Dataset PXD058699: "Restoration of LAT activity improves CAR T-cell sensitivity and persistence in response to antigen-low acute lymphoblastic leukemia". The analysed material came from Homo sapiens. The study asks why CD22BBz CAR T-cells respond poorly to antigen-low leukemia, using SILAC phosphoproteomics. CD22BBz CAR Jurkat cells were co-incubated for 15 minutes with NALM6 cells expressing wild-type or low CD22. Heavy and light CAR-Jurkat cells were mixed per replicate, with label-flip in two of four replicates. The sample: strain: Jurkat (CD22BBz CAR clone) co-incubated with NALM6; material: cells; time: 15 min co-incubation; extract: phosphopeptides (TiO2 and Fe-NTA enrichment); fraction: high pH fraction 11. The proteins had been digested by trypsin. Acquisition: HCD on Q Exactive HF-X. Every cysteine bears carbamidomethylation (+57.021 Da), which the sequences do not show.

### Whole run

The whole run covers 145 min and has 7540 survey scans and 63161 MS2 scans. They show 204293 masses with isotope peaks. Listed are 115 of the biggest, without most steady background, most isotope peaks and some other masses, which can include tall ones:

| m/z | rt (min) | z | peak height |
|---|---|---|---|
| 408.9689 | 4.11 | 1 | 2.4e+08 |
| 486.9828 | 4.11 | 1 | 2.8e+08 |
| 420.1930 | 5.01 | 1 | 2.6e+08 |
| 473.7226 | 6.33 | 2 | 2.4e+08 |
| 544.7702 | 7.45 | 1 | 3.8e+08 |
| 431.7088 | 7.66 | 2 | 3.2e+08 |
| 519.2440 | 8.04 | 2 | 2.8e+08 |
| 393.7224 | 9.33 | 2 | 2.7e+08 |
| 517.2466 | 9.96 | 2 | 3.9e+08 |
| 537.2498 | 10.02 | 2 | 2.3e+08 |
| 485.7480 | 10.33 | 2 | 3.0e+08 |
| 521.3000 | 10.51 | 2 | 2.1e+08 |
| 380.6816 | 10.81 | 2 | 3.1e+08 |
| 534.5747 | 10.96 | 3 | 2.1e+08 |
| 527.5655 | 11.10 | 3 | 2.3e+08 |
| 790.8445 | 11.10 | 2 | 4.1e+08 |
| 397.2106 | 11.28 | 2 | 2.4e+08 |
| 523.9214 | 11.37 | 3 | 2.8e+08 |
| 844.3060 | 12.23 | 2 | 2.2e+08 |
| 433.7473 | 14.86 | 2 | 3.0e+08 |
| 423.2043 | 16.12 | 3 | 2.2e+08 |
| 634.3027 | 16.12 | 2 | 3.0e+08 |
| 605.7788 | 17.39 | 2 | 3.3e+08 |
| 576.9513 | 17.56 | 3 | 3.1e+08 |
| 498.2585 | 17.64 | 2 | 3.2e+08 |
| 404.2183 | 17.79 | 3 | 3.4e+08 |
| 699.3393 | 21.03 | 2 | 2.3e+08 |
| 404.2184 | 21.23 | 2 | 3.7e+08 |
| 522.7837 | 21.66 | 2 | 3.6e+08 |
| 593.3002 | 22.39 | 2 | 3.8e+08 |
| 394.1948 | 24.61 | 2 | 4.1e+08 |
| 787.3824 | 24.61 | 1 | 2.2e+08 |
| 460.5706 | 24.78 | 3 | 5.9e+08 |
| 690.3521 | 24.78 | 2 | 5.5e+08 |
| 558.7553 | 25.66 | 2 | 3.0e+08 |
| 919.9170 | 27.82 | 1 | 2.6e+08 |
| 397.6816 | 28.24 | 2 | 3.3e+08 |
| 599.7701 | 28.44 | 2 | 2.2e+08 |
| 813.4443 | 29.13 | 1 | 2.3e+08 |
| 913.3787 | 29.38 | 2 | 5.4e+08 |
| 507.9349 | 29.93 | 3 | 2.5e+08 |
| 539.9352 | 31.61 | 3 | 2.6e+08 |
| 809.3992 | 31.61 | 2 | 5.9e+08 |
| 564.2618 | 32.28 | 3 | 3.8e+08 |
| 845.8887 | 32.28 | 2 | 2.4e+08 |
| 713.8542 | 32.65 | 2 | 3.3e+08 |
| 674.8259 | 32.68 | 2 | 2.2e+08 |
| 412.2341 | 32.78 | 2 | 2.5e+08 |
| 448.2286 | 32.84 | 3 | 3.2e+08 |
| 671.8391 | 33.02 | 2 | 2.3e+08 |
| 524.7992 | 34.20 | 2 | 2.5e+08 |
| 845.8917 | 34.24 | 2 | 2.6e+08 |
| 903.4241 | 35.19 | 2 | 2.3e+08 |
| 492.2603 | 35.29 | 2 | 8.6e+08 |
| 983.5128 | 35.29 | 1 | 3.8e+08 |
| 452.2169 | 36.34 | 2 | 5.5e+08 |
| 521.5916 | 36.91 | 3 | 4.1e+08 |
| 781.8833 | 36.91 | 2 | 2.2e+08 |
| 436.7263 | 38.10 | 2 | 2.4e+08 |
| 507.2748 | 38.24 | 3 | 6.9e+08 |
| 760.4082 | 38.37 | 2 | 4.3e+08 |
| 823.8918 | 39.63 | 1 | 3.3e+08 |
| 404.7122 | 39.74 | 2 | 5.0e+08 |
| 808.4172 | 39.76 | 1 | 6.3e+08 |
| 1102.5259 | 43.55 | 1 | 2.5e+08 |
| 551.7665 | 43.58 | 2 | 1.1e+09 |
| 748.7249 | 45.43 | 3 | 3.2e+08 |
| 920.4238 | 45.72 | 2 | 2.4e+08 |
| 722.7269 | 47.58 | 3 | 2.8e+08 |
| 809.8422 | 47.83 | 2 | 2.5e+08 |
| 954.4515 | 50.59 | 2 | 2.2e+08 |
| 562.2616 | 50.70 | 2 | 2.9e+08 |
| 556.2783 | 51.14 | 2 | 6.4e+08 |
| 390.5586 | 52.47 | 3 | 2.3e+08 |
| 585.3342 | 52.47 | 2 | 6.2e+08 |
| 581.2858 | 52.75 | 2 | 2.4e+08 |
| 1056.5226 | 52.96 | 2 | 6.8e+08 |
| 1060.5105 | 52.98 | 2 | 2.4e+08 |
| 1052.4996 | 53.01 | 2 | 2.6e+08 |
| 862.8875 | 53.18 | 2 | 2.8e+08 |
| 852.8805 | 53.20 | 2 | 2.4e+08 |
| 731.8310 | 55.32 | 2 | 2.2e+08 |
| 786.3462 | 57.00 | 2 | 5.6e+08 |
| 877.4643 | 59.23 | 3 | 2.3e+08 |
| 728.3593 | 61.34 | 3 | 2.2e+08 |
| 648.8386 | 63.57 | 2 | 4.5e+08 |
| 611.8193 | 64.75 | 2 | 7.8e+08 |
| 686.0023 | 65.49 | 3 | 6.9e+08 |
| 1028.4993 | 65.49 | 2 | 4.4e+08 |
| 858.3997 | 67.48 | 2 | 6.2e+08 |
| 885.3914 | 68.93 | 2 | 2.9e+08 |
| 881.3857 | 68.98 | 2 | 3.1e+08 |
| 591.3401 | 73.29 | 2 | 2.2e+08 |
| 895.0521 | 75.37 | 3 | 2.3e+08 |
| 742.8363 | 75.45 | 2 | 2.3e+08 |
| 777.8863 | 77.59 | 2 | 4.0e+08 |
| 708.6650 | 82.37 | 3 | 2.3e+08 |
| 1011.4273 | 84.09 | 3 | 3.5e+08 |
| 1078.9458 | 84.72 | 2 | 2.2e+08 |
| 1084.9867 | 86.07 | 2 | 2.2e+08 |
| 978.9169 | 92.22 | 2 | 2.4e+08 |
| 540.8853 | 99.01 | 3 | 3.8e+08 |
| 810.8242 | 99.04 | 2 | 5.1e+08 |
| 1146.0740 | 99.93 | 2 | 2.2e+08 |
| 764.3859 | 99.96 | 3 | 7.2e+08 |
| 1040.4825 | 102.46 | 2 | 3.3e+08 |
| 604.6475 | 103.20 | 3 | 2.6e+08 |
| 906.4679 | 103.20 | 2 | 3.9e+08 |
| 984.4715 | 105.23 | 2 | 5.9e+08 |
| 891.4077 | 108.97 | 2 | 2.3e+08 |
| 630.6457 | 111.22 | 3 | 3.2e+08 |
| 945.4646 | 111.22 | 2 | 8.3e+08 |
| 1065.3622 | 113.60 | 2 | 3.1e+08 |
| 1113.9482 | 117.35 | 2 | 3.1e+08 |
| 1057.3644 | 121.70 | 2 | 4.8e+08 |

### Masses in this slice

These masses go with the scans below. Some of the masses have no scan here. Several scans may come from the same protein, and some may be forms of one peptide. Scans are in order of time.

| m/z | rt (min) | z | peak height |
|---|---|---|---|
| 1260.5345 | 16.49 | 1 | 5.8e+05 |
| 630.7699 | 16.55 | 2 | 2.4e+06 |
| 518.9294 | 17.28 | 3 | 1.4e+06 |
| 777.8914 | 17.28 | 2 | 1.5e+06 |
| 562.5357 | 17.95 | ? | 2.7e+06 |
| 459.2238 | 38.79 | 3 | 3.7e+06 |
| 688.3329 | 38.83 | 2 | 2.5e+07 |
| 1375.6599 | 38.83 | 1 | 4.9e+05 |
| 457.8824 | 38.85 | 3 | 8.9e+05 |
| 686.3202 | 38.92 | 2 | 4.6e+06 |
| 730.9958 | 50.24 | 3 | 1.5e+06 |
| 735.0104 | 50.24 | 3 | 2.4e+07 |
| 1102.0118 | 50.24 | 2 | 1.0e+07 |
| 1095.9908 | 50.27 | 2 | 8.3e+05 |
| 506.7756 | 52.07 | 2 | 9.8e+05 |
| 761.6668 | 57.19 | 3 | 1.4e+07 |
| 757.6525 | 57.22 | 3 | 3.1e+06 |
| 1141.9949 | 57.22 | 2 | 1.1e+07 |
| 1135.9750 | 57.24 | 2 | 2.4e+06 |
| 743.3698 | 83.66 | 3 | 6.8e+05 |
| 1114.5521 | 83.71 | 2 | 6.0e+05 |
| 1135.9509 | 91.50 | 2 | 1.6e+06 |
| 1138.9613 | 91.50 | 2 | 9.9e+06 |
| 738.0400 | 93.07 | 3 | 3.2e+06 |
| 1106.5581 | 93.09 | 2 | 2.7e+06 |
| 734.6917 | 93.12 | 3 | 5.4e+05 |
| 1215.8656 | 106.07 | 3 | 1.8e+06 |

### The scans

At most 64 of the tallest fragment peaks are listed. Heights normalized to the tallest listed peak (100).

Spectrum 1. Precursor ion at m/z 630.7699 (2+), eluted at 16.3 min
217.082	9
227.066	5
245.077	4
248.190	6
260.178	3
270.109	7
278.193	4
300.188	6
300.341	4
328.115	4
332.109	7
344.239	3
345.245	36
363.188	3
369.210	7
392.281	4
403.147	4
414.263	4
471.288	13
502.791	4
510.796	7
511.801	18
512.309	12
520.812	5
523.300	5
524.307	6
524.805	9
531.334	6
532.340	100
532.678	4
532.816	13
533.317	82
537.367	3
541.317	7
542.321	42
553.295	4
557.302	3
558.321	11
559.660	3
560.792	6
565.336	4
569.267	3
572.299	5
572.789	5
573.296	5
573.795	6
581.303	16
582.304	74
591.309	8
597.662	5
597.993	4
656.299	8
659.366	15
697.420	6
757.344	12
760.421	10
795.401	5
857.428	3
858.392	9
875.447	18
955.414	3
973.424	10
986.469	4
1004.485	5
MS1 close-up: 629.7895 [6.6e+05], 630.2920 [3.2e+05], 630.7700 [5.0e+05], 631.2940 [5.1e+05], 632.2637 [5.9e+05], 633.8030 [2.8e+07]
Interpretation: ASEDTTSGS[Phospho]PPK[Label:2H(4)] [98%]
From: Apoptosis inhibitor 5 (API5, Q9BZZ5)
Matched peaks: 345.25 [y3], 875.45 [y9-H3PO4], 659.37 [y7-H3PO4], 471.29 [y5-H3PO4], 757.34 [y7], 558.32 [y6-H3PO4], 760.42 [y8-H3PO4], 973.42 [y9], 858.39 [y8], 656.30 [y6], 332.11 [internal-SED], 270.11 [b3-H2O], 248.19 [y2], 1004.49 [y10-H3PO4], 414.26 [y4-H3PO4], 403.15 [b4], 569.27 [y5], 955.41 [y9-H2O]

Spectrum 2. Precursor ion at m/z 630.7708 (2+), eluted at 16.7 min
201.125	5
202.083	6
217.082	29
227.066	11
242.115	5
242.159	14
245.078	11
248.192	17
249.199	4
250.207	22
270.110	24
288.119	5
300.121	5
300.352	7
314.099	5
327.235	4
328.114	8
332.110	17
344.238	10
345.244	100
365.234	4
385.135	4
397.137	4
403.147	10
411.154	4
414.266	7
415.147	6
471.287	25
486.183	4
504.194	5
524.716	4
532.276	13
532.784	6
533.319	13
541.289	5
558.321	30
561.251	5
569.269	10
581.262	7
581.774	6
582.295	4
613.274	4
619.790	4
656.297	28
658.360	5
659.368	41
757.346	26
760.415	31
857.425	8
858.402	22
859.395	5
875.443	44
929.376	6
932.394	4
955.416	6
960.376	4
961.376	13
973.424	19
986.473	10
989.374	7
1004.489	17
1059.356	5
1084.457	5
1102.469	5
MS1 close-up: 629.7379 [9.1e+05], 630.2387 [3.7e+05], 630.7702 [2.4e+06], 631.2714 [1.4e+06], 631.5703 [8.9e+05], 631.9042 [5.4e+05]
Same precursor as scan 1 and at about the same time. Shared peaks include scan 1's b4, y2, y3, y5, y6, y7, y8 and y9.
Interpretation: ASEDTTSGS[Phospho]PPK[Label:2H(4)] [99%]
From: Apoptosis inhibitor 5 (API5, Q9BZZ5)
Matched peaks: 345.24 [y3], 875.44 [y9-H3PO4], 659.37 [y7-H3PO4], 760.42 [y8-H3PO4], 558.32 [y6-H3PO4], 217.08 [internal-SE], 656.30 [y6], 757.35 [y7], 471.29 [y5-H3PO4], 270.11 [b3-H2O], 858.40 [y8], 973.42 [y9], 1004.49 [y10-H3PO4], 248.19 [y2], 332.11 [internal-SED], 245.08 [internal-ED], 227.07 [internal-ED-H2O], 403.15 [b4], 569.27 [y5], 414.27 [y4-H3PO4], 581.77 [precursor-H3PO4++], 955.42 [y9-H2O], 1084.46 [y10-H2O], 314.10 [internal-SED-H2O], 1102.47 [y10], 288.12 [b3], 504.19 [b5], 385.14 [b4-H2O], 327.24 [y3-H2O], 486.18 [b5-H2O]

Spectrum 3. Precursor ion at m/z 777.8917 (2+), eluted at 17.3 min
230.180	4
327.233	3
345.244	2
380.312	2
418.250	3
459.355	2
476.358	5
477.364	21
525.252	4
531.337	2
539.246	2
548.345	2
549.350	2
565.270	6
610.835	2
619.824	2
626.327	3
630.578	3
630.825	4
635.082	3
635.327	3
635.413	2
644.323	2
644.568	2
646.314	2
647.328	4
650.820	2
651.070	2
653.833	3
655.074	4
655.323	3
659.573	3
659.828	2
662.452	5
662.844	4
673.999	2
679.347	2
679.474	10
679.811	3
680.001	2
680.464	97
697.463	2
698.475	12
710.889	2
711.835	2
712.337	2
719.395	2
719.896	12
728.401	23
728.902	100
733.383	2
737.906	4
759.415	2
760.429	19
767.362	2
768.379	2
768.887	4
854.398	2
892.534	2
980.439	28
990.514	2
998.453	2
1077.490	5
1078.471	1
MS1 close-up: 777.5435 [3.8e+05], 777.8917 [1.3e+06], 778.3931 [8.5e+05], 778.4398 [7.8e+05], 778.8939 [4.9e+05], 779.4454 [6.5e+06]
Interpretation: R[Label:13C(6)]ASEDTTSGS[Phospho]PPK[Label:2H(4)]K[Label:2H(4)] [90%]
From: Apoptosis inhibitor 5 (API5, Q9BZZ5)
Matched peaks: 728.90 [precursor-H3PO4++], 980.44 [b10-H3PO4], 477.36 [y4], 565.27 [b5], 1077.49 [b11-H3PO4], 768.89 [precursor-H2O++], 327.23 [internal-PPK[Label:2H(4)]], 653.83 [b13-H3PO4++], 892.53 [y9-H3PO4], 539.25 [b11-H3PO4++], 767.36 [b7], 380.31 [y3], 459.36 [y4-H2O], 854.40 [b8], 990.51 [y9]

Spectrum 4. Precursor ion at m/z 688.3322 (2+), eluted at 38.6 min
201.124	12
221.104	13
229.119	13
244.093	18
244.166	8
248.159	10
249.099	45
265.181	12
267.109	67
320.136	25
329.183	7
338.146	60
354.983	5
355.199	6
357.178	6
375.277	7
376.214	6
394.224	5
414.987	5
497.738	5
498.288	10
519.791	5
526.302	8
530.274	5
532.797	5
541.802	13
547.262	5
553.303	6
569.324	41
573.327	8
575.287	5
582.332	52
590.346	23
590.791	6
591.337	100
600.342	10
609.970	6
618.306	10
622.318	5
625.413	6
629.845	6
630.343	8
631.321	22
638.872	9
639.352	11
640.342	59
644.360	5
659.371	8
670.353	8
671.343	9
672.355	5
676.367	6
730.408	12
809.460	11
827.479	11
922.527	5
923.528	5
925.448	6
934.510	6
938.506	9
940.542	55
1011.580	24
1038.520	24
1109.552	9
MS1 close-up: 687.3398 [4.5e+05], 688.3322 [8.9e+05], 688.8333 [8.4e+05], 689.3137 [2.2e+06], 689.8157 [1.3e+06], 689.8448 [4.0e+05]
Interpretation: EHAPLAS[Phospho]PVENK[Label:2H(4)] [99%]
From: Zinc finger and BTB domain-containing protein 21 (ZBTB21, Q9ULJ3)
Matched peaks: 267.11 [b2], 338.15 [b3], 940.54 [y9-H3PO4], 249.10 [b2-H2O], 320.14 [b3-H2O], 1038.52 [y9], 1011.58 [y10-H3PO4], 590.35 [y5], 244.09 [internal-EN], 229.12 [internal-VE], 201.12 [internal-VE-CO], 730.41 [y7-H3PO4], 265.18 [y2], 1109.55 [y10], 659.37 [y6-H3PO4], 376.21 [y3-H2O], 530.27 [b5-H2O], 394.22 [y3]

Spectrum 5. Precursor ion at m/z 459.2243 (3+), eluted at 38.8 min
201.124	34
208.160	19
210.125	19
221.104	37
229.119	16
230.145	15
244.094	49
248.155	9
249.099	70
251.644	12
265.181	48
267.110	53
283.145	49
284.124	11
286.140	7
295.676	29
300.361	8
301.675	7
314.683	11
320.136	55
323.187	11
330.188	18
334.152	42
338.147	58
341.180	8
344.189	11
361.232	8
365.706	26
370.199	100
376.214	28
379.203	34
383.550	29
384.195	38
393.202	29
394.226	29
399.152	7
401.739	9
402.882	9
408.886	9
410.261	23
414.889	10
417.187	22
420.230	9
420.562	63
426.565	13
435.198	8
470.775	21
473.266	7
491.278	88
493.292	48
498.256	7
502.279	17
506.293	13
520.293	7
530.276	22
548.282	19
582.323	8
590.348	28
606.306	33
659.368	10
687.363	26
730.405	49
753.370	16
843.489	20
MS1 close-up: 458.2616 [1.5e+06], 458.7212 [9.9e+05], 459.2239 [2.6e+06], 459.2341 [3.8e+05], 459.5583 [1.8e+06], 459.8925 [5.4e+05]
The same neutral mass as scan 4, at another charge and at about the same time. The peaks in common include scan 4's b2, b3, y2, y3 and y5.
Interpretation: EHAPLAS[Phospho]PVENK[Label:2H(4)] [99%]
From: Zinc finger and BTB domain-containing protein 21 (ZBTB21, Q9ULJ3)
Matched peaks: 249.10 [b2-H2O], 338.15 [b3], 320.14 [b3-H2O], 267.11 [b2], 730.41 [y7-H3PO4], 244.09 [internal-EN], 265.18 [y2], 493.29 [y4], 201.12 [internal-VE-CO], 295.68 [y5++], 393.20 [b8-H3PO4++], 394.23 [y3], 590.35 [y5], 376.21 [y3-H2O], 365.71 [y7-H3PO4++], 530.28 [b5-H2O], 417.19 [b4-H2O], 470.78 [y9-H3PO4++], 843.49 [y8-H3PO4], 548.28 [b5], 330.19 [y6-H3PO4++], 229.12 [internal-VE], 506.29 [y10-H3PO4++], 426.57 [precursor-H3PO4+++], 659.37 [y6-H3PO4], 248.16 [y2-NH3], 435.20 [b4], 520.29 [a5]

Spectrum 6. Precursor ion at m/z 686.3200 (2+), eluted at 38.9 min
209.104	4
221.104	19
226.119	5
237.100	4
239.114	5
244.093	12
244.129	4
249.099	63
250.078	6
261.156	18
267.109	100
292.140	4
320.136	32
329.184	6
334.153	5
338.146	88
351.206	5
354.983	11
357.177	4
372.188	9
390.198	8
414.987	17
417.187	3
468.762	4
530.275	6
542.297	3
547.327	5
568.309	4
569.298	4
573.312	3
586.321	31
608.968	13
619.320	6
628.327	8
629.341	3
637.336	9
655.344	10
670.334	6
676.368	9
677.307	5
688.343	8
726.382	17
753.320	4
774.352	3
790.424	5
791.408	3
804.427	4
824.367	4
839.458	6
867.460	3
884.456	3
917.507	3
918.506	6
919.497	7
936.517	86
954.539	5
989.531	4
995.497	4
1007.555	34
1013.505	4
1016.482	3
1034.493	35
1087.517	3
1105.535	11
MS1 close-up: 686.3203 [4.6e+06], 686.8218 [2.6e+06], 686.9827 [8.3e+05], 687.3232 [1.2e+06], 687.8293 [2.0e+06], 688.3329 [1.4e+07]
Relative to scan 4, the neutral mass is about 4.02 Da lighter. Recurring here: scan 4's b2 and b3. Moved by the same mass: scan 4's y2 to 261.16, y3 to 390.20, y5 to 586.32, y9 to 1034.49, y10 to 1105.54.
Interpretation: EHAPLAS[Phospho]PVENK [99%]
From: Zinc finger and BTB domain-containing protein 21 (ZBTB21, Q9ULJ3)
Matched peaks: 267.11 [b2], 338.15 [b3], 936.52 [y9-H3PO4], 249.10 [b2-H2O], 1034.49 [y9], 1007.56 [y10-H3PO4], 320.14 [b3-H2O], 586.32 [y5], 261.16 [y2], 726.38 [y7-H3PO4], 244.09 [internal-EN], 1105.54 [y10], 655.34 [y6-H3PO4], 372.19 [y3-H2O], 637.34 [precursor-H3PO4++], 688.34 [b7-H3PO4], 390.20 [y3], 530.28 [b5-H2O], 839.46 [y8-H3PO4], 619.32 [b6], 239.11 [a2], 468.76 [y9-H3PO4++], 1013.51 [b10-H3PO4], 568.31 [y5-H2O], 569.30 [y5-NH3], 244.13 [y2-NH3], 753.32 [y6], 209.10 [internal-HA], 1016.48 [y9-H2O], 884.46 [b9-H3PO4], 1087.52 [y10-H2O], 417.19 [b4-H2O]

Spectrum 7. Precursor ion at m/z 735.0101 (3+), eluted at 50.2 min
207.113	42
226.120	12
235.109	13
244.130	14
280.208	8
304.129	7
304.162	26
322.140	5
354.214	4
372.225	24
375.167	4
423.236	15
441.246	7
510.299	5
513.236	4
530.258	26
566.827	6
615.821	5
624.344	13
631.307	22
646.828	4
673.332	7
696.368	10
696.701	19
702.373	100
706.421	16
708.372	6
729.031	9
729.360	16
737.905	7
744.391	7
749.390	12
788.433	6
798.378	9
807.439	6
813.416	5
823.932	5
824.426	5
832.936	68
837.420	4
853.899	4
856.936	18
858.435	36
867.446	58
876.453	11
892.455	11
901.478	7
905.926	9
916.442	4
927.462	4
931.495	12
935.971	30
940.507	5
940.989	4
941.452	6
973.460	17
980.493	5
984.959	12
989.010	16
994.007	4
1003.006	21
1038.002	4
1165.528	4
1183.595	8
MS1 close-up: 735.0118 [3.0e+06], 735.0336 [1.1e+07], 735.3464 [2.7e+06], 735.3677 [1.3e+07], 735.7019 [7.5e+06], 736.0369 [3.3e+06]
Interpretation: SFSASQSTDR[Label:13C(6)]EGAS[Phospho]PVTEVR[Label:13C(6)] [90%]
From: Zinc finger and BTB domain-containing protein 21 (ZBTB21, Q9ULJ3)
Matched peaks: 207.11 [a2], 935.97 [y18-H3PO4++], 856.94 [y16-H3PO4++], 706.42 [y6], 235.11 [b2], 749.39 [y14-H3PO4++], 984.96 [y18++], 892.46 [y17-H3PO4++], 905.93 [y16++], 798.38 [y14++], 280.21 [y2], 304.13 [b3-H2O], 941.45 [y17++], 322.14 [b3], 510.30 [y4], 813.42 [y15-H3PO4++], 375.17 [b4-H2O], 853.90 [y15-NH3++], 646.83 [y11++]

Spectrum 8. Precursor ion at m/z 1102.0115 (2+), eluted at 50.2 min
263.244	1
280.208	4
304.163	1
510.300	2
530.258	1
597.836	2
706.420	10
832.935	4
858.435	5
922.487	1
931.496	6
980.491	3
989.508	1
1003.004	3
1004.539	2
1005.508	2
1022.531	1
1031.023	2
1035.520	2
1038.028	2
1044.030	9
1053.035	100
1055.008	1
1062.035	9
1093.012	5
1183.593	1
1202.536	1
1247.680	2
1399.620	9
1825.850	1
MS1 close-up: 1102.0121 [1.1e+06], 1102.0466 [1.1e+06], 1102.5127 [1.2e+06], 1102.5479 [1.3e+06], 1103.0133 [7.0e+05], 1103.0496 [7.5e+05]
The same neutral mass as scan 7, in a different charge state and at about the same time. Shared peaks include that scan's y2, y4 and y6.
Interpretation: SFSASQSTDR[Label:13C(6)]EGAS[Phospho]PVTEVR[Label:13C(6)] [90%]
From: Zinc finger and BTB domain-containing protein 21 (ZBTB21, Q9ULJ3)
Matched peaks: 1053.04 [precursor-H3PO4++], 706.42 [y6], 1399.62 [b14-H3PO4], 1093.01 [precursor-H2O++], 280.21 [y2], 510.30 [y4], 597.84 [y11-H3PO4++], 1202.54 [b11], 1825.85 [b18-H3PO4]

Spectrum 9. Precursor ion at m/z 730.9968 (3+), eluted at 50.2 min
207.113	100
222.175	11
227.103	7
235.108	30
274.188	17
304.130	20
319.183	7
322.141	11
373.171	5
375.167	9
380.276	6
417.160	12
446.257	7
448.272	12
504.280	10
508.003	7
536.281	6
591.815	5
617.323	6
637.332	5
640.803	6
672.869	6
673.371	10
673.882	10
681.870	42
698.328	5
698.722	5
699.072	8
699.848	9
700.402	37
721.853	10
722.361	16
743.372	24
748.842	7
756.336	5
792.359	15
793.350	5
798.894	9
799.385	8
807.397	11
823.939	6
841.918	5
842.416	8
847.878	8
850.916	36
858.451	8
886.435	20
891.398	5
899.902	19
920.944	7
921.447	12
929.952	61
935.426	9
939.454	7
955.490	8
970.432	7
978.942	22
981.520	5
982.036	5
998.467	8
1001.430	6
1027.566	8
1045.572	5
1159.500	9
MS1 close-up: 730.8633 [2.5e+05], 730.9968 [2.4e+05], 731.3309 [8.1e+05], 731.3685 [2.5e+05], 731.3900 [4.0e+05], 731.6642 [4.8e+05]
Against scan 7, the neutral mass is about 12.04 Da lighter. The peaks in common include that scan's b2 and b3. Shifted by that mass, divided by the ion's charge: that scan's y11++ to 640.80, y14++ to 792.36, y16++ to 899.90, y17++ to 935.43, y18++ to 978.94.
Interpretation: SFSASQSTDREGAS[Phospho]PVTEVR [99%]
From: Zinc finger and BTB domain-containing protein 21 (ZBTB21, Q9ULJ3)
Matched peaks: 207.11 [a2], 929.95 [y18-H3PO4++], 700.40 [y6], 850.92 [y16-H3PO4++], 235.11 [b2], 743.37 [y14-H3PO4++], 978.94 [y18++], 304.13 [b3-H2O], 886.44 [y17-H3PO4++], 899.90 [y16++], 274.19 [y2], 792.36 [y14++], 322.14 [b3], 807.40 [y15-H3PO4++], 504.28 [y4], 699.85 [y13-H3PO4++], 375.17 [b4-H2O], 935.43 [y17++], 847.88 [y15-NH3++], 970.43 [y18-NH3++], 748.84 [y13++], 640.80 [y11++], 591.82 [y11-H3PO4++], 891.40 [y16-NH3++]

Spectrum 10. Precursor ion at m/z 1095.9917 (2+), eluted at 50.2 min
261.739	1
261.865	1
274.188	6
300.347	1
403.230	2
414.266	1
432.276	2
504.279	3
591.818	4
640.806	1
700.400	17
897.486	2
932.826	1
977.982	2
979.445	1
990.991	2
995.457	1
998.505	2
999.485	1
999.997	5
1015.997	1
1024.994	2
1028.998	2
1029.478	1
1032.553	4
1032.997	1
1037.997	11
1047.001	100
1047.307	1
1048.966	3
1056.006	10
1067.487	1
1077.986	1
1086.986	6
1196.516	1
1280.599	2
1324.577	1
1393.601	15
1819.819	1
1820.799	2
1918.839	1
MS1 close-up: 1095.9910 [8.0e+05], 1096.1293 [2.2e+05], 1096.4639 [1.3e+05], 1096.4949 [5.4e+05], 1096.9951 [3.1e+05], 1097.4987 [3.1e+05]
Same neutral mass as scan 9, at another charge and at about the same time. Shared peaks include scan 9's y2, y4, y6 and y11++.
Interpretation: SFSASQSTDREGAS[Phospho]PVTEVR [90%]
From: Zinc finger and BTB domain-containing protein 21 (ZBTB21, Q9ULJ3)
Matched peaks: 1047.00 [precursor-H3PO4++], 700.40 [y6], 1393.60 [b14-H3PO4], 274.19 [y2], 1086.99 [precursor-H2O++], 591.82 [y11-H3PO4++], 504.28 [y4], 403.23 [y3], 1280.60 [y11], 897.49 [y9-H3PO4], 1196.52 [b11], 1819.82 [b18-H3PO4], 1324.58 [b13], 640.81 [y11++], 995.46 [y9]

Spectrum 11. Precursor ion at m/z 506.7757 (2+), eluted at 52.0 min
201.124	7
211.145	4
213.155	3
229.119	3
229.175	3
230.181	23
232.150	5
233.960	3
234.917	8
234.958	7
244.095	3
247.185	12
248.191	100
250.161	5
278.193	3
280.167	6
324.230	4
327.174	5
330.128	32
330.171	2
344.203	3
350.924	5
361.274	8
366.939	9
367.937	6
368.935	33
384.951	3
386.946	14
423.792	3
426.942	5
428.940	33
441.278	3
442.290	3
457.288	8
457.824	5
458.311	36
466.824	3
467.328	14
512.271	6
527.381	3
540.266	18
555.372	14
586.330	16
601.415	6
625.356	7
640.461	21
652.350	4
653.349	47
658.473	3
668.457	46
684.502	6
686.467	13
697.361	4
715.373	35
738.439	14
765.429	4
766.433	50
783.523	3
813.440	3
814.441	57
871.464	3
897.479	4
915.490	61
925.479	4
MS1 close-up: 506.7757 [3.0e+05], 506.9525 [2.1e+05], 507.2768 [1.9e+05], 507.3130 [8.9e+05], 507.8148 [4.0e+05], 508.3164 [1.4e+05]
Interpretation: PTVEELYR[Label:13C(6)] [99%]
From: Apoptosis inhibitor 5 (API5, Q9BZZ5)
Matched peaks: 915.49 [y7], 814.44 [y6], 715.37 [y5], 586.33 [y4], 457.29 [y3], 280.17 [b3-H2O], 327.17 [y2-NH3], 897.48 [y7-H2O], 697.36 [y5-H2O], 344.20 [y2]

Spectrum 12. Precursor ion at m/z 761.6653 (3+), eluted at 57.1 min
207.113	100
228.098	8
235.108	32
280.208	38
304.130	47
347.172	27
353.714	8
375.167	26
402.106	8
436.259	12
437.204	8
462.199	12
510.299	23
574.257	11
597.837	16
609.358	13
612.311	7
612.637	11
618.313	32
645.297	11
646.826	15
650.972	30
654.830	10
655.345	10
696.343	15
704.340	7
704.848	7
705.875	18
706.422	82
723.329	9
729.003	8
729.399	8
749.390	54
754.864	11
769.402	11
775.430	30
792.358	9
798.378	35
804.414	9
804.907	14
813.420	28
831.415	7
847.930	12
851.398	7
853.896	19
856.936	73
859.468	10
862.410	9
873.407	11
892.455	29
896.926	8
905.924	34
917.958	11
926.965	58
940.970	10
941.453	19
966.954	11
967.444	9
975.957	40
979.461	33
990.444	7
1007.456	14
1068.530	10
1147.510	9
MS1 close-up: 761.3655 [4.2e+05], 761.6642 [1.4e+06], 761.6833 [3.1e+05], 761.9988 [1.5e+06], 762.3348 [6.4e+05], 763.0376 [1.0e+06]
Relative to scan 7, the neutral mass is about 79.97 Da heavier. Shared peaks include that scan's b2, y2, y4, y6, y11++, y14++, y16++ and y17++. Shifted by that mass: scan 7's b3 to 402.11.
Interpretation: SFS[Phospho]ASQSTDR[Label:13C(6)]EGAS[Phospho]PVTEVR[Label:13C(6)] [98%]
From: Zinc finger and BTB domain-containing protein 21 (ZBTB21, Q9ULJ3)
Matched peaks: 207.11 [a2], 706.42 [y6], 856.94 [y16-H3PO4++], 749.39 [y14-H3PO4++], 304.13 [b3-H3PO4], 975.96 [y18-H3PO4++], 280.21 [y2], 798.38 [y14++], 905.92 [y16++], 235.11 [b2], 892.46 [y17-H3PO4++], 813.42 [y15-H3PO4++], 375.17 [b4-H3PO4], 510.30 [y4], 941.45 [y17++], 853.90 [y15-NH3++], 705.88 [y13-H3PO4++], 597.84 [y11-H3PO4++], 646.83 [y11++], 462.20 [b5-H3PO4], 754.86 [y13++], 655.35 [y12-H3PO4++], 862.41 [y15++], 729.00 [precursor-H3PO4+++], 402.11 [b3], 353.71 [y6++], 896.93 [y16-H2O++], 704.34 [y12++]

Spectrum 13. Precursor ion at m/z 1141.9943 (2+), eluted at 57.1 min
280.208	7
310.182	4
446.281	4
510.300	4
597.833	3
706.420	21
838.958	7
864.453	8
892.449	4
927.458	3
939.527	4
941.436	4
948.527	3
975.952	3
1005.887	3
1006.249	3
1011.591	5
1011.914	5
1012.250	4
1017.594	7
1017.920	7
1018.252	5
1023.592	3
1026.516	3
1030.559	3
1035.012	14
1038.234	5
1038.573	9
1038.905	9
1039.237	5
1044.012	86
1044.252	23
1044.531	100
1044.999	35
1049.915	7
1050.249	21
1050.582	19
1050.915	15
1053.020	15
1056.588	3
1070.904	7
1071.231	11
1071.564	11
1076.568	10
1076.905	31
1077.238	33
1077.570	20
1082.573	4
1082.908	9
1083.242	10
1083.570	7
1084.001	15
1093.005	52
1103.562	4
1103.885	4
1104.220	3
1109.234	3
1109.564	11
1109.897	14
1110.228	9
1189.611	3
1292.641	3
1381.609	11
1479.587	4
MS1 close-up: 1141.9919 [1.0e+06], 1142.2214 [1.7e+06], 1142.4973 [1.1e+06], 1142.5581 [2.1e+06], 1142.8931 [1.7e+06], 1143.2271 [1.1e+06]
Same neutral mass as scan 12, in a different charge state and at about the same time. The peaks in common include scan 12's y2, y4, y6 and y17++.
Interpretation: SFS[Phospho]ASQSTDR[Label:13C(6)]EGAS[Phospho]PVTEVR[Label:13C(6)] [55%]; else S[Phospho]FSASQSTDR[Label:13C(6)]EGAS[Phospho]PVTEVR[Label:13C(6)] [30%]
The doubt is over which residue is modified.
From: Zinc finger and BTB domain-containing protein 21 (ZBTB21, Q9ULJ3)
Matched peaks for the leading candidate: 1093.01 [precursor-H3PO4++], 706.42 [y6], 280.21 [y2], 1479.59 [b14-H3PO4], 510.30 [y4], 941.44 [y17++], 892.45 [y17-H3PO4++], 975.95 [y18-H3PO4++], 1292.64 [y11], 597.83 [y11-H3PO4++]

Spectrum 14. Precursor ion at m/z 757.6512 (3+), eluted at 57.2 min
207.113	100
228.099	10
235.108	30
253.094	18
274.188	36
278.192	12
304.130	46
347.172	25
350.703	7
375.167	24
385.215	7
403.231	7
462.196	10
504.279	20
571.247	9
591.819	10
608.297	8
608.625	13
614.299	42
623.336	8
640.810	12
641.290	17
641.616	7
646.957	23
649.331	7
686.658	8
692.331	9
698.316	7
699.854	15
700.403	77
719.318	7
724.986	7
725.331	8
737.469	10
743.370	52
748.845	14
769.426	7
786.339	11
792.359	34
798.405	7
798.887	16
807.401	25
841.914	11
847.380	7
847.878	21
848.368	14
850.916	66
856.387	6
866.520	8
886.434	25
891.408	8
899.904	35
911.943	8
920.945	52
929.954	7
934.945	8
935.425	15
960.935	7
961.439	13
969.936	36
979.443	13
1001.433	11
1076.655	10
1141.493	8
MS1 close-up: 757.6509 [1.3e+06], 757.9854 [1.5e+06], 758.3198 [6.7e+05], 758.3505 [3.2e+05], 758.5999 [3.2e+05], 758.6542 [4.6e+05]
Compared with scan 10, this peptide measures about 79.96 Da heavier. The peaks in common include scan 10's y2, y3, y4, y6 and y11++.
Interpretation: SFS[Phospho]ASQSTDREGAS[Phospho]PVTEVR [95%]
From: Zinc finger and BTB domain-containing protein 21 (ZBTB21, Q9ULJ3)
Matched peaks: 207.11 [a2], 700.40 [y6], 850.92 [y16-H3PO4++], 743.37 [y14-H3PO4++], 304.13 [b3-H3PO4], 969.94 [y18-H3PO4++], 274.19 [y2], 899.90 [y16++], 792.36 [y14++], 235.11 [b2], 886.43 [y17-H3PO4++], 807.40 [y15-H3PO4++], 375.17 [b4-H3PO4], 847.88 [y15-NH3++], 504.28 [y4], 699.85 [y13-H3PO4++], 935.43 [y17++], 748.85 [y13++], 640.81 [y11++], 462.20 [b5-H3PO4], 591.82 [y11-H3PO4++], 769.43 [y7-H3PO4], 649.33 [y12-H3PO4++], 350.70 [y6++], 724.99 [precursor-H3PO4+++], 403.23 [y3], 698.32 [y12++], 847.38 [y15-H2O++], 856.39 [y15++]

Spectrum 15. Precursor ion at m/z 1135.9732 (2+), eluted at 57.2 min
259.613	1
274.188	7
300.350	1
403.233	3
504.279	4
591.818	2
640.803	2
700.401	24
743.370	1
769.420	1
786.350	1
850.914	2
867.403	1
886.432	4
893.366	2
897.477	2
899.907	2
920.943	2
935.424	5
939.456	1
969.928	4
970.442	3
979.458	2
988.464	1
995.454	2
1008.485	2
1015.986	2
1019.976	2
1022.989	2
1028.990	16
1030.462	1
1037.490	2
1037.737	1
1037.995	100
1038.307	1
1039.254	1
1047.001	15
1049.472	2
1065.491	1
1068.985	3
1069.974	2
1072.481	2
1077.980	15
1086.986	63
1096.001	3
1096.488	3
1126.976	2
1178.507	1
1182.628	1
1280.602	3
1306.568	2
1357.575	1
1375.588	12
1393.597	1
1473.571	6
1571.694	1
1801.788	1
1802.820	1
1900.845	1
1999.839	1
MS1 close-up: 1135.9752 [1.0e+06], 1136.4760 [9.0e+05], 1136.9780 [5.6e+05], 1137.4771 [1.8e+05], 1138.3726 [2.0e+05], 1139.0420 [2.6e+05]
Same neutral mass as scan 14, at another charge and at about the same time. Recurring here: that scan's y2, y3, y4, y6, y11++, y16++ and y17++.
Interpretation: SFS[Phospho]ASQSTDREGAS[Phospho]PVTEVR [90%]; else S[Phospho]FSASQSTDREGAS[Phospho]PVTEVR [10%]
The doubt is over which residue is modified.
From: Zinc finger and BTB domain-containing protein 21 (ZBTB21, Q9ULJ3)
Matched peaks for the leading candidate: 1086.99 [precursor-H3PO4++], 700.40 [y6], 274.19 [y2], 1473.57 [b14-H3PO4], 935.42 [y17++], 969.93 [y18-H3PO4++], 886.43 [y17-H3PO4++], 504.28 [y4], 403.23 [y3], 1280.60 [y11], 591.82 [y11-H3PO4++], 899.91 [y16++], 1306.57 [b13-H3PO4], 893.37 [b9-H3PO4], 850.91 [y16-H3PO4++], 1049.47 [b10-H3PO4], 897.48 [y9-H3PO4], 995.45 [y9], 1126.98 [precursor-H2O++], 640.80 [y11++], 1178.51 [b11-H3PO4], 769.42 [y7-H3PO4], 867.40 [y7], 743.37 [y14-H3PO4++], 1182.63 [y11-H3PO4]

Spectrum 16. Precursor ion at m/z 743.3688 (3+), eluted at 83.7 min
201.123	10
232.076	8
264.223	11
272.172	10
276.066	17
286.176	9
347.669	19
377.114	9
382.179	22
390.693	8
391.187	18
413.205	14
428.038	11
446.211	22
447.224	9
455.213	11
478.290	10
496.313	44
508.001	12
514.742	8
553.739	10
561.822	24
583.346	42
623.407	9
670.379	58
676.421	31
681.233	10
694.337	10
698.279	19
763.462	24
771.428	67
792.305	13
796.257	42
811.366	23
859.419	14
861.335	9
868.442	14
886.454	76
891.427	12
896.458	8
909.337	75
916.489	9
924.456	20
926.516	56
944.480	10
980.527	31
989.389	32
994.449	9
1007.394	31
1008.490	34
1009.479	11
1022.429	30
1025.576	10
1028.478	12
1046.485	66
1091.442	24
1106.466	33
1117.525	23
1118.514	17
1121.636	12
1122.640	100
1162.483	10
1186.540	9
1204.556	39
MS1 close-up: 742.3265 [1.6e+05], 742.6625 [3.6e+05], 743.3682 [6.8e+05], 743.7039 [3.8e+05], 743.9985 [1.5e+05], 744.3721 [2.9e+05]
Interpretation: R[Label:13C(6)]SLS[Phospho]M[Oxidation]DSQVPVYSPSIDLK[Label:2H(4)] [60%]; else R[Label:13C(6)]S[Phospho]LSM[Oxidation]DSQVPVYSPSIDLK[Label:2H(4)] [35%]
The doubt is over which residue is modified.
From: Zinc finger and BTB domain-containing protein 21 (ZBTB21, Q9ULJ3)
Matched peaks for the leading candidate: 1122.64 [y10], 926.52 [y8], 1008.49 [b9-H3PO4], 1106.47 [b9], 989.39 [b8-H2O], 1007.39 [b8], 676.42 [y6], 561.82 [y10++], 347.67 [b6-H3PO4++], 391.19 [b7-H3PO4++], 413.21 [internal-PSID], 792.31 [b6], 264.22 [y2], 455.21 [b8-H3PO4++], 1025.58 [y9], 553.74 [b9++], 694.34 [b6-H3PO4], 861.34 [b7-H2O], 447.22 [internal-PVYS]

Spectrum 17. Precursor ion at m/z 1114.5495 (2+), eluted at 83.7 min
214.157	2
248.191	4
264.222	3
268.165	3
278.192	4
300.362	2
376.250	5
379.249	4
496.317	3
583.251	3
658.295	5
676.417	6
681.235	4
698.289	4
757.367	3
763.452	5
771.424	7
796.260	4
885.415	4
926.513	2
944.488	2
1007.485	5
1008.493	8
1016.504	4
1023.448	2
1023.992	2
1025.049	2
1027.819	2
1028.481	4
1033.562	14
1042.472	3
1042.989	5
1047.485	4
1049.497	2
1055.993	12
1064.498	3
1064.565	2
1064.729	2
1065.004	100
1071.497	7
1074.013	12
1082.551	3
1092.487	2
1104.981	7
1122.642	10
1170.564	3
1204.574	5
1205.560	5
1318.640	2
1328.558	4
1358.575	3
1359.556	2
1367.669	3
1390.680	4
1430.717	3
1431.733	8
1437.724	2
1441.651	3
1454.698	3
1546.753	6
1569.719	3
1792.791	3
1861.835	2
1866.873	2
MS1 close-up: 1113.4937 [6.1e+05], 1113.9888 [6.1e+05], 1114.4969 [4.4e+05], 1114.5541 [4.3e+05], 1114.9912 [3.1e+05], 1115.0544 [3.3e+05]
Interpretation: R[Label:13C(6)]SLSM[Oxidation]DS[Phospho]QVPVYSPSIDLK[Label:2H(4)] [50%]; else R[Label:13C(6)]SLS[Phospho]M[Oxidation]DSQVPVYSPSIDLK[Label:2H(4)] [25%]; else R[Label:13C(6)]S[Phospho]LSM[Oxidation]DSQVPVYSPSIDLK[Label:2H(4)] [15%]
The doubt is over which residue is modified.
From: Zinc finger and BTB domain-containing protein 21 (ZBTB21, Q9ULJ3)
Matched peaks for the leading candidate: 1122.64 [y10], 1008.49 [b9-H3PO4], 676.42 [y6], 763.45 [y7], 379.25 [y3], 264.22 [y2], 1042.47 [b9-CH4SO], 1082.55 [precursor-CH4SO++], 1367.67 [b12-H3PO4], 1454.70 [b13-H3PO4], 926.51 [y8]

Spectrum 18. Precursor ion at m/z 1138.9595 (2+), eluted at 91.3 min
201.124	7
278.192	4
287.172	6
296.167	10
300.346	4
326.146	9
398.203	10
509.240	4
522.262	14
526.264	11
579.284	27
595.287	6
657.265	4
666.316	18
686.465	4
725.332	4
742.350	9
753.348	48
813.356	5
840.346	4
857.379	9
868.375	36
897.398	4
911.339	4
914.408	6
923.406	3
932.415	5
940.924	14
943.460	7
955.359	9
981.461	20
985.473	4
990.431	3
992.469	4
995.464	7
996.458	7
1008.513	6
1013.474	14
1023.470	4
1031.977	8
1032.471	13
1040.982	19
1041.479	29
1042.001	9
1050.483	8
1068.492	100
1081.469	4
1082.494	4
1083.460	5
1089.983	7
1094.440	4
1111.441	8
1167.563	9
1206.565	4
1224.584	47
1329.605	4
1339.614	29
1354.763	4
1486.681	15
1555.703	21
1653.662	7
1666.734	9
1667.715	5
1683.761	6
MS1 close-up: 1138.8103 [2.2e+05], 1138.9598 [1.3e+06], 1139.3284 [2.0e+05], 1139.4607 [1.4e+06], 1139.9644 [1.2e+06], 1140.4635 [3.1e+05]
Interpretation: TVS[Phospho]QQS[Phospho]FDGVSLDSSGPEDR[Label:13C(6)] [95%]; else T[Phospho]VSQQS[Phospho]FDGVSLDSSGPEDR[Label:13C(6)] [5%]
The doubt is over which residue is modified.
From: Bridge-like lipid transfer protein family member 3A (BLTP3A, Q6BDS2)
Matched peaks for the leading candidate: 1068.49 [y10], 753.35 [y7], 1224.58 [y12], 868.38 [y8], 1339.61 [y13], 579.28 [y5], 1555.70 [y15-H3PO4], 981.46 [y9], 666.32 [y6], 1486.68 [y14], 522.26 [y4], 526.26 [b5-H3PO4], 398.20 [b4-H3PO4], 296.17 [y2], 1167.56 [y11], 955.36 [b8-H3PO4], 1050.48 [y10-H2O], 1111.44 [b10-H3PO4], 201.12 [b2], 1683.76 [y16-H3PO4], 1206.57 [y12-H2O]

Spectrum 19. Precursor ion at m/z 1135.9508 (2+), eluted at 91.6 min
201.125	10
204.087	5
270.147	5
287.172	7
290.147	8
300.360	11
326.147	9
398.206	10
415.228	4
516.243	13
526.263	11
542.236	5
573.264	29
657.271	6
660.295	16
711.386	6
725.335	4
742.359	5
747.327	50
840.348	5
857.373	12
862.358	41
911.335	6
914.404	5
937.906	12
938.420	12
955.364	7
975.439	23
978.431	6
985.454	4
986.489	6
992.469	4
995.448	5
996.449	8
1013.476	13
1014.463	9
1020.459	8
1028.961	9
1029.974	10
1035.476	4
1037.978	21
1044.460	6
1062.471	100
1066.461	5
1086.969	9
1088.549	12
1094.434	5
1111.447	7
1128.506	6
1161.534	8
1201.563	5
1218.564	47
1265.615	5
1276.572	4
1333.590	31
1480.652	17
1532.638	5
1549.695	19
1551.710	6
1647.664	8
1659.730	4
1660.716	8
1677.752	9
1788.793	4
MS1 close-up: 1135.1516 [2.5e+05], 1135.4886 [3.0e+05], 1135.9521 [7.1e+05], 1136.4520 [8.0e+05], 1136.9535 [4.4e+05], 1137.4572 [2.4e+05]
Relative to scan 18, the neutral mass is about 6.02 Da lighter. Recurring here: that scan's b2. Shifted by that mass: that scan's y2 to 290.15, y4 to 516.24, y5 to 573.26, y6 to 660.30, y7 to 747.33.
Interpretation: TVS[Phospho]QQS[Phospho]FDGVSLDSSGPEDR [90%]; else T[Phospho]VSQQS[Phospho]FDGVSLDSSGPEDR [10%]
The doubt is over which residue is modified.
From: Bridge-like lipid transfer protein family member 3A (BLTP3A, Q6BDS2)
Matched peaks for the leading candidate: 1062.47 [y10], 747.33 [y7], 1218.56 [y12], 862.36 [y8], 1333.59 [y13], 573.26 [y5], 975.44 [y9], 1549.70 [y15-H3PO4], 1480.65 [y14], 660.30 [y6], 516.24 [y4], 526.26 [b5-H3PO4], 398.21 [b4-H3PO4], 201.13 [b2], 1677.75 [y16-H3PO4], 1086.97 [precursor-H3PO4++], 290.15 [y2], 1161.53 [y11], 1647.66 [y15], 955.36 [b8-H3PO4], 1111.45 [b10-H3PO4], 1044.46 [y10-H2O], 270.15 [b3-H3PO4]

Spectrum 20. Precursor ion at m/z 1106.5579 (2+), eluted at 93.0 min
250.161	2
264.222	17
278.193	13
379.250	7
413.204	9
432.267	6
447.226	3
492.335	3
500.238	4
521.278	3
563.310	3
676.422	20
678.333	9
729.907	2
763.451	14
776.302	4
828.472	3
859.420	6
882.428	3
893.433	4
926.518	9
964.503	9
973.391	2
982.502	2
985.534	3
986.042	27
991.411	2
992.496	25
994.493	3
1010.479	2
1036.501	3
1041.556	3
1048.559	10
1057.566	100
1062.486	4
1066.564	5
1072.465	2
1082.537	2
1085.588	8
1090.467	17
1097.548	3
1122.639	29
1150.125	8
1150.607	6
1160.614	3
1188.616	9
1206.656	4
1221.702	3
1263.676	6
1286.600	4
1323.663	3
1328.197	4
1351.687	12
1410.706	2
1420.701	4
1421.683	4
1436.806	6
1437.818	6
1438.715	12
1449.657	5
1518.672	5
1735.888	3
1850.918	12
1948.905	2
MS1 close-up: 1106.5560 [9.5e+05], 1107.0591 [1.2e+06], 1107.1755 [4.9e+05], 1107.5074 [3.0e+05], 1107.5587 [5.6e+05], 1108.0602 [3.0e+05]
Interpretation: R[Label:13C(6)]SLS[Phospho]MDSQVPVYSPSIDLK[Label:2H(4)] [95%]; else R[Label:13C(6)]S[Phospho]LSMDSQVPVYSPSIDLK[Label:2H(4)] [5%]
The doubt is over which residue is modified.
From: Zinc finger and BTB domain-containing protein 21 (ZBTB21, Q9ULJ3)
Matched peaks for the leading candidate: 1057.57 [precursor-H3PO4++], 1122.64 [y10], 992.50 [b9-H3PO4], 676.42 [y6], 1090.47 [b9], 264.22 [y2], 763.45 [y7], 1850.92 [b17-H3PO4], 1438.72 [b13-H3PO4], 1351.69 [b12-H3PO4], 678.33 [b6-H3PO4], 1188.62 [b11-H3PO4], 926.52 [y8], 413.20 [internal-PSID], 379.25 [y3], 1437.82 [y13 isotope], 1436.81 [y13], 432.27 [b4-H3PO4], 1518.67 [b13-H2O], 1449.66 [b12], 1286.60 [b11], 893.43 [b8-H3PO4], 776.30 [b6], 1097.55 [precursor-H2O++], 1735.89 [b16-H3PO4], 1221.70 [y11], 563.31 [b5-H3PO4], 492.34 [y4], 447.23 [internal-PVYS], 973.39 [b8-H2O], 991.41 [b8], 250.16 [b2], 1948.91 [b17], 982.50 [b18-H3PO4++], 1072.47 [b9-H2O]

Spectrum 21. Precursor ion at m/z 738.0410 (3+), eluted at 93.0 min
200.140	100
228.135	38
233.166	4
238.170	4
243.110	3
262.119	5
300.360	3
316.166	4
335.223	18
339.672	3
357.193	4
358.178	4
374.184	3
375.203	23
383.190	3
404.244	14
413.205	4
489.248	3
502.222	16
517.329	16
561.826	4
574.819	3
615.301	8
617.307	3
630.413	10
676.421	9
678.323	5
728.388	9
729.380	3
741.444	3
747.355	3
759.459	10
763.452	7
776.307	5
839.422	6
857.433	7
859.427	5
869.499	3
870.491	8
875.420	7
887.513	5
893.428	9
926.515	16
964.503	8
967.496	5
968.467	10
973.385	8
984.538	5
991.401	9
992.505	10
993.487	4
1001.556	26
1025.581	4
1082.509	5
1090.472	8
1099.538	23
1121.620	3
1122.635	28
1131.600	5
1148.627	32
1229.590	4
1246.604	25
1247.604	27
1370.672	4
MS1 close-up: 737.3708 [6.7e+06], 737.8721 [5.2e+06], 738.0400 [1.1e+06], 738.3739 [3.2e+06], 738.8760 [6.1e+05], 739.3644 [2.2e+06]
The same neutral mass as scan 20, in a different charge state and at about the same time. Shared peaks include that scan's b6, b8, b9, y6, y7, y8 and y10.
Interpretation: R[Label:13C(6)]SLS[Phospho]MDSQVPVYSPSIDLK[Label:2H(4)] [55%]; else R[Label:13C(6)]S[Phospho]LSMDSQVPVYSPSIDLK[Label:2H(4)] [35%]
The doubt is over which residue is modified.
From: Zinc finger and BTB domain-containing protein 21 (ZBTB21, Q9ULJ3)
Matched peaks for the leading candidate: 1122.64 [y10], 926.52 [y8], 992.51 [b9-H3PO4], 893.43 [b8-H3PO4], 991.40 [b8], 676.42 [y6], 973.39 [b8-H2O], 1090.47 [b9], 763.45 [y7], 776.31 [b6], 561.83 [y10++], 1025.58 [y9], 339.67 [b6-H3PO4++], 383.19 [b7-H3PO4++]

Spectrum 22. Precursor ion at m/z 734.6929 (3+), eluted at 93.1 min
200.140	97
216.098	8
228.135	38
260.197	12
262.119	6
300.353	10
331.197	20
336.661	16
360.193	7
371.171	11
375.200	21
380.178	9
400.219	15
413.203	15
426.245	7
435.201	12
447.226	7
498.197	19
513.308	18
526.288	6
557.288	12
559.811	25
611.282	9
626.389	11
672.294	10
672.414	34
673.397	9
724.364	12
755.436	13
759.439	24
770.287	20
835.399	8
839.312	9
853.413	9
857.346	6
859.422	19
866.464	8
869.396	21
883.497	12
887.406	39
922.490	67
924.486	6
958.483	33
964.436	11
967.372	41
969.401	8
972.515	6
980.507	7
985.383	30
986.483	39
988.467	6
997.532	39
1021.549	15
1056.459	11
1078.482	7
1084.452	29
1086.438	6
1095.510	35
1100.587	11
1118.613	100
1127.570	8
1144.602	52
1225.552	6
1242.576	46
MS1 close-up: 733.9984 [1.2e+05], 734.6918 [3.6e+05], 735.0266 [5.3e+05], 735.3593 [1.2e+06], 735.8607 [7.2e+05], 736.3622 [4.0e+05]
Interpretation: RSLS[Phospho]MDSQVPVYSPSIDLK [60%]; else RS[Phospho]LSMDSQVPVYSPSIDLK [35%]
The doubt is over which residue is modified.
From: Zinc finger and BTB domain-containing protein 21 (ZBTB21, Q9ULJ3)
Matched peaks for the leading candidate: 1118.61 [y10], 922.49 [y8], 967.37 [b8-H2O], 986.48 [b9-H3PO4], 887.41 [b8-H3PO4], 985.38 [b8], 1084.45 [b9], 559.81 [y10++], 770.29 [b6], 336.66 [b6-H3PO4++], 413.20 [internal-PSID], 1021.55 [y9], 260.20 [y2], 557.29 [b5-H3PO4], 1056.46 [a9], 839.31 [b7-H2O], 380.18 [b7-H3PO4++], 447.23 [internal-PVYS], 360.19 [internal-PVY], 426.25 [b4-H3PO4], 526.29 [internal-PSIDL]

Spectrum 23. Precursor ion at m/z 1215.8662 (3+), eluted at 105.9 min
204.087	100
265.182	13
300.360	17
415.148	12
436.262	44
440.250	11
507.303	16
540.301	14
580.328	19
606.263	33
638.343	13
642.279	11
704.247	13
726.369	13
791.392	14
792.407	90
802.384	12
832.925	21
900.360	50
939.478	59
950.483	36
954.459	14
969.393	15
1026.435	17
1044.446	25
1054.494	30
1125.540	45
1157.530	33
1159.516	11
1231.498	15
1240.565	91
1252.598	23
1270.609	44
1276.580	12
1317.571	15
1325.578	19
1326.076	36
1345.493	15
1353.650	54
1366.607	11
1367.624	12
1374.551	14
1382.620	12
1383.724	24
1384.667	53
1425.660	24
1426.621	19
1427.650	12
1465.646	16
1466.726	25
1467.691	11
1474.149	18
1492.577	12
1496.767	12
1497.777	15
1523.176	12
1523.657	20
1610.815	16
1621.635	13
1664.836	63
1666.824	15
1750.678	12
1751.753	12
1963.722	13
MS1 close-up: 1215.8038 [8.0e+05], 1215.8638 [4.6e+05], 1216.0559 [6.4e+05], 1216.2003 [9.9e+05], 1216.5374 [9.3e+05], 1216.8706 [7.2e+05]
Interpretation: VNEHGS[Phospho]PVSEDNFEEGSSPTLLDADFPDSDLNK[Label:2H(4)] [99%]
From: Zinc finger and BTB domain-containing protein 21 (ZBTB21, Q9ULJ3)
Matched peaks: 1240.57 [y11], 792.41 [y7], 1664.84 [y15], 939.48 [y8], 1353.65 [y12], 900.36 [b8], 1125.54 [y10], 606.26 [b6-H3PO4], 1054.49 [y9], 1466.73 [y13], 832.93 [y15++], 1523.66 [b14-H3PO4], 580.33 [y5], 1345.49 [b12], 969.39 [b9-H2O], 540.30 [internal-PTLLD], 1621.64 [b14], 1963.72 [b18-H2O], 704.25 [b6], 265.18 [y2], 415.15 [internal-PDSD], 1492.58 [b13], 802.38 [b8-H3PO4], 1750.68 [b15], 642.28 [internal-PVSEDN]

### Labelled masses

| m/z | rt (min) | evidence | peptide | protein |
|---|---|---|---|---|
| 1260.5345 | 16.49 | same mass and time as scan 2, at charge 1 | ASEDTTSGS[Phospho]PPK[Label:2H(4)] | API5 |
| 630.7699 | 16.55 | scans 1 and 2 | ASEDTTSGS[Phospho]PPK[Label:2H(4)] | API5 |
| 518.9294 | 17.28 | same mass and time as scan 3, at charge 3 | R[Label:13C(6)]ASEDTTSGS[Phospho]PPK[Label:2H(4)]K[Label:2H(4)] | API5 |
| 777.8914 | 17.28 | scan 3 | R[Label:13C(6)]ASEDTTSGS[Phospho]PPK[Label:2H(4)]K[Label:2H(4)] | API5 |
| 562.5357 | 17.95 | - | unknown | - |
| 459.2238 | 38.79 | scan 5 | EHAPLAS[Phospho]PVENK[Label:2H(4)] | ZBTB21 |
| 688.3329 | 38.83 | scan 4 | EHAPLAS[Phospho]PVENK[Label:2H(4)] | ZBTB21 |
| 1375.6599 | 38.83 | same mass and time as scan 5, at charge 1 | EHAPLAS[Phospho]PVENK[Label:2H(4)] | ZBTB21 |
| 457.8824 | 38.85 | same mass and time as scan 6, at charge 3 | EHAPLAS[Phospho]PVENK | ZBTB21 |
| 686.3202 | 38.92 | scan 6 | EHAPLAS[Phospho]PVENK | ZBTB21 |
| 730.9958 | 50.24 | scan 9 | SFSASQSTDREGAS[Phospho]PVTEVR | ZBTB21 |
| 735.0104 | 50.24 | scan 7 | SFSASQSTDR[Label:13C(6)]EGAS[Phospho]PVTEVR[Label:13C(6)] | ZBTB21 |
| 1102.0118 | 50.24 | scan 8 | SFSASQSTDR[Label:13C(6)]EGAS[Phospho]PVTEVR[Label:13C(6)] | ZBTB21 |
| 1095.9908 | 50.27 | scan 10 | SFSASQSTDREGAS[Phospho]PVTEVR | ZBTB21 |
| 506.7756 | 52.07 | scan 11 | PTVEELYR[Label:13C(6)] | API5 |
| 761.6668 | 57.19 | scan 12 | SFS[Phospho]ASQSTDR[Label:13C(6)]EGAS[Phospho]PVTEVR[Label:13C(6)] | ZBTB21 |
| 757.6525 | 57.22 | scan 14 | SFS[Phospho]ASQSTDREGAS[Phospho]PVTEVR | ZBTB21 |
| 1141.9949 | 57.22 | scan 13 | SFS[Phospho]ASQSTDR[Label:13C(6)]EGAS[Phospho]PVTEVR[Label:13C(6)] (site uncertain) | ZBTB21 |
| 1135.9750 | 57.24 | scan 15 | SFS[Phospho]ASQSTDREGAS[Phospho]PVTEVR (site uncertain) | ZBTB21 |
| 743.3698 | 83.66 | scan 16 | R[Label:13C(6)]SLS[Phospho]M[Oxidation]DSQVPVYSPSIDLK[Label:2H(4)] (site uncertain) | ZBTB21 |
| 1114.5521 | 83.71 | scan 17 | R[Label:13C(6)]SLSM[Oxidation]DS[Phospho]QVPVYSPSIDLK[Label:2H(4)] (site uncertain) | ZBTB21 |
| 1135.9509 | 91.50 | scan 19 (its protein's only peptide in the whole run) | TVS[Phospho]QQS[Phospho]FDGVSLDSSGPEDR (site uncertain) | BLTP3A (rests on one peptide) |
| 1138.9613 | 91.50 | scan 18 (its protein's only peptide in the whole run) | TVS[Phospho]QQS[Phospho]FDGVSLDSSGPEDR[Label:13C(6)] (site uncertain) | BLTP3A (rests on one peptide) |
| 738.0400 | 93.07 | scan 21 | R[Label:13C(6)]SLS[Phospho]MDSQVPVYSPSIDLK[Label:2H(4)] (site uncertain) | ZBTB21 |
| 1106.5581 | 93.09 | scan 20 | R[Label:13C(6)]SLS[Phospho]MDSQVPVYSPSIDLK[Label:2H(4)] (site uncertain) | ZBTB21 |
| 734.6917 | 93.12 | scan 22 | RSLS[Phospho]MDSQVPVYSPSIDLK (site uncertain) | ZBTB21 |
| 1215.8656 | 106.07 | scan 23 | VNEHGS[Phospho]PVSEDNFEEGSSPTLLDADFPDSDLNK[Label:2H(4)] | ZBTB21 |

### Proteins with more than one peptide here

- Scans 1, 2, 3 and 11: 3 peptides of Apoptosis inhibitor 5 (API5, Q9BZZ5). These scans cover residues 2-9 and 455-468 of its 524 residues.
- Scans 4, 5, 6, 7, 8, 9, 10, 12, 13, 14, 15, 16, 17, 20, 21, 22 and 23: 4 peptides of Zinc finger and BTB domain-containing protein 21 (ZBTB21, Q9ULJ3). These scans cover residues 342-360, 409-428, 499-531 and 708-719 of its 1066 residues.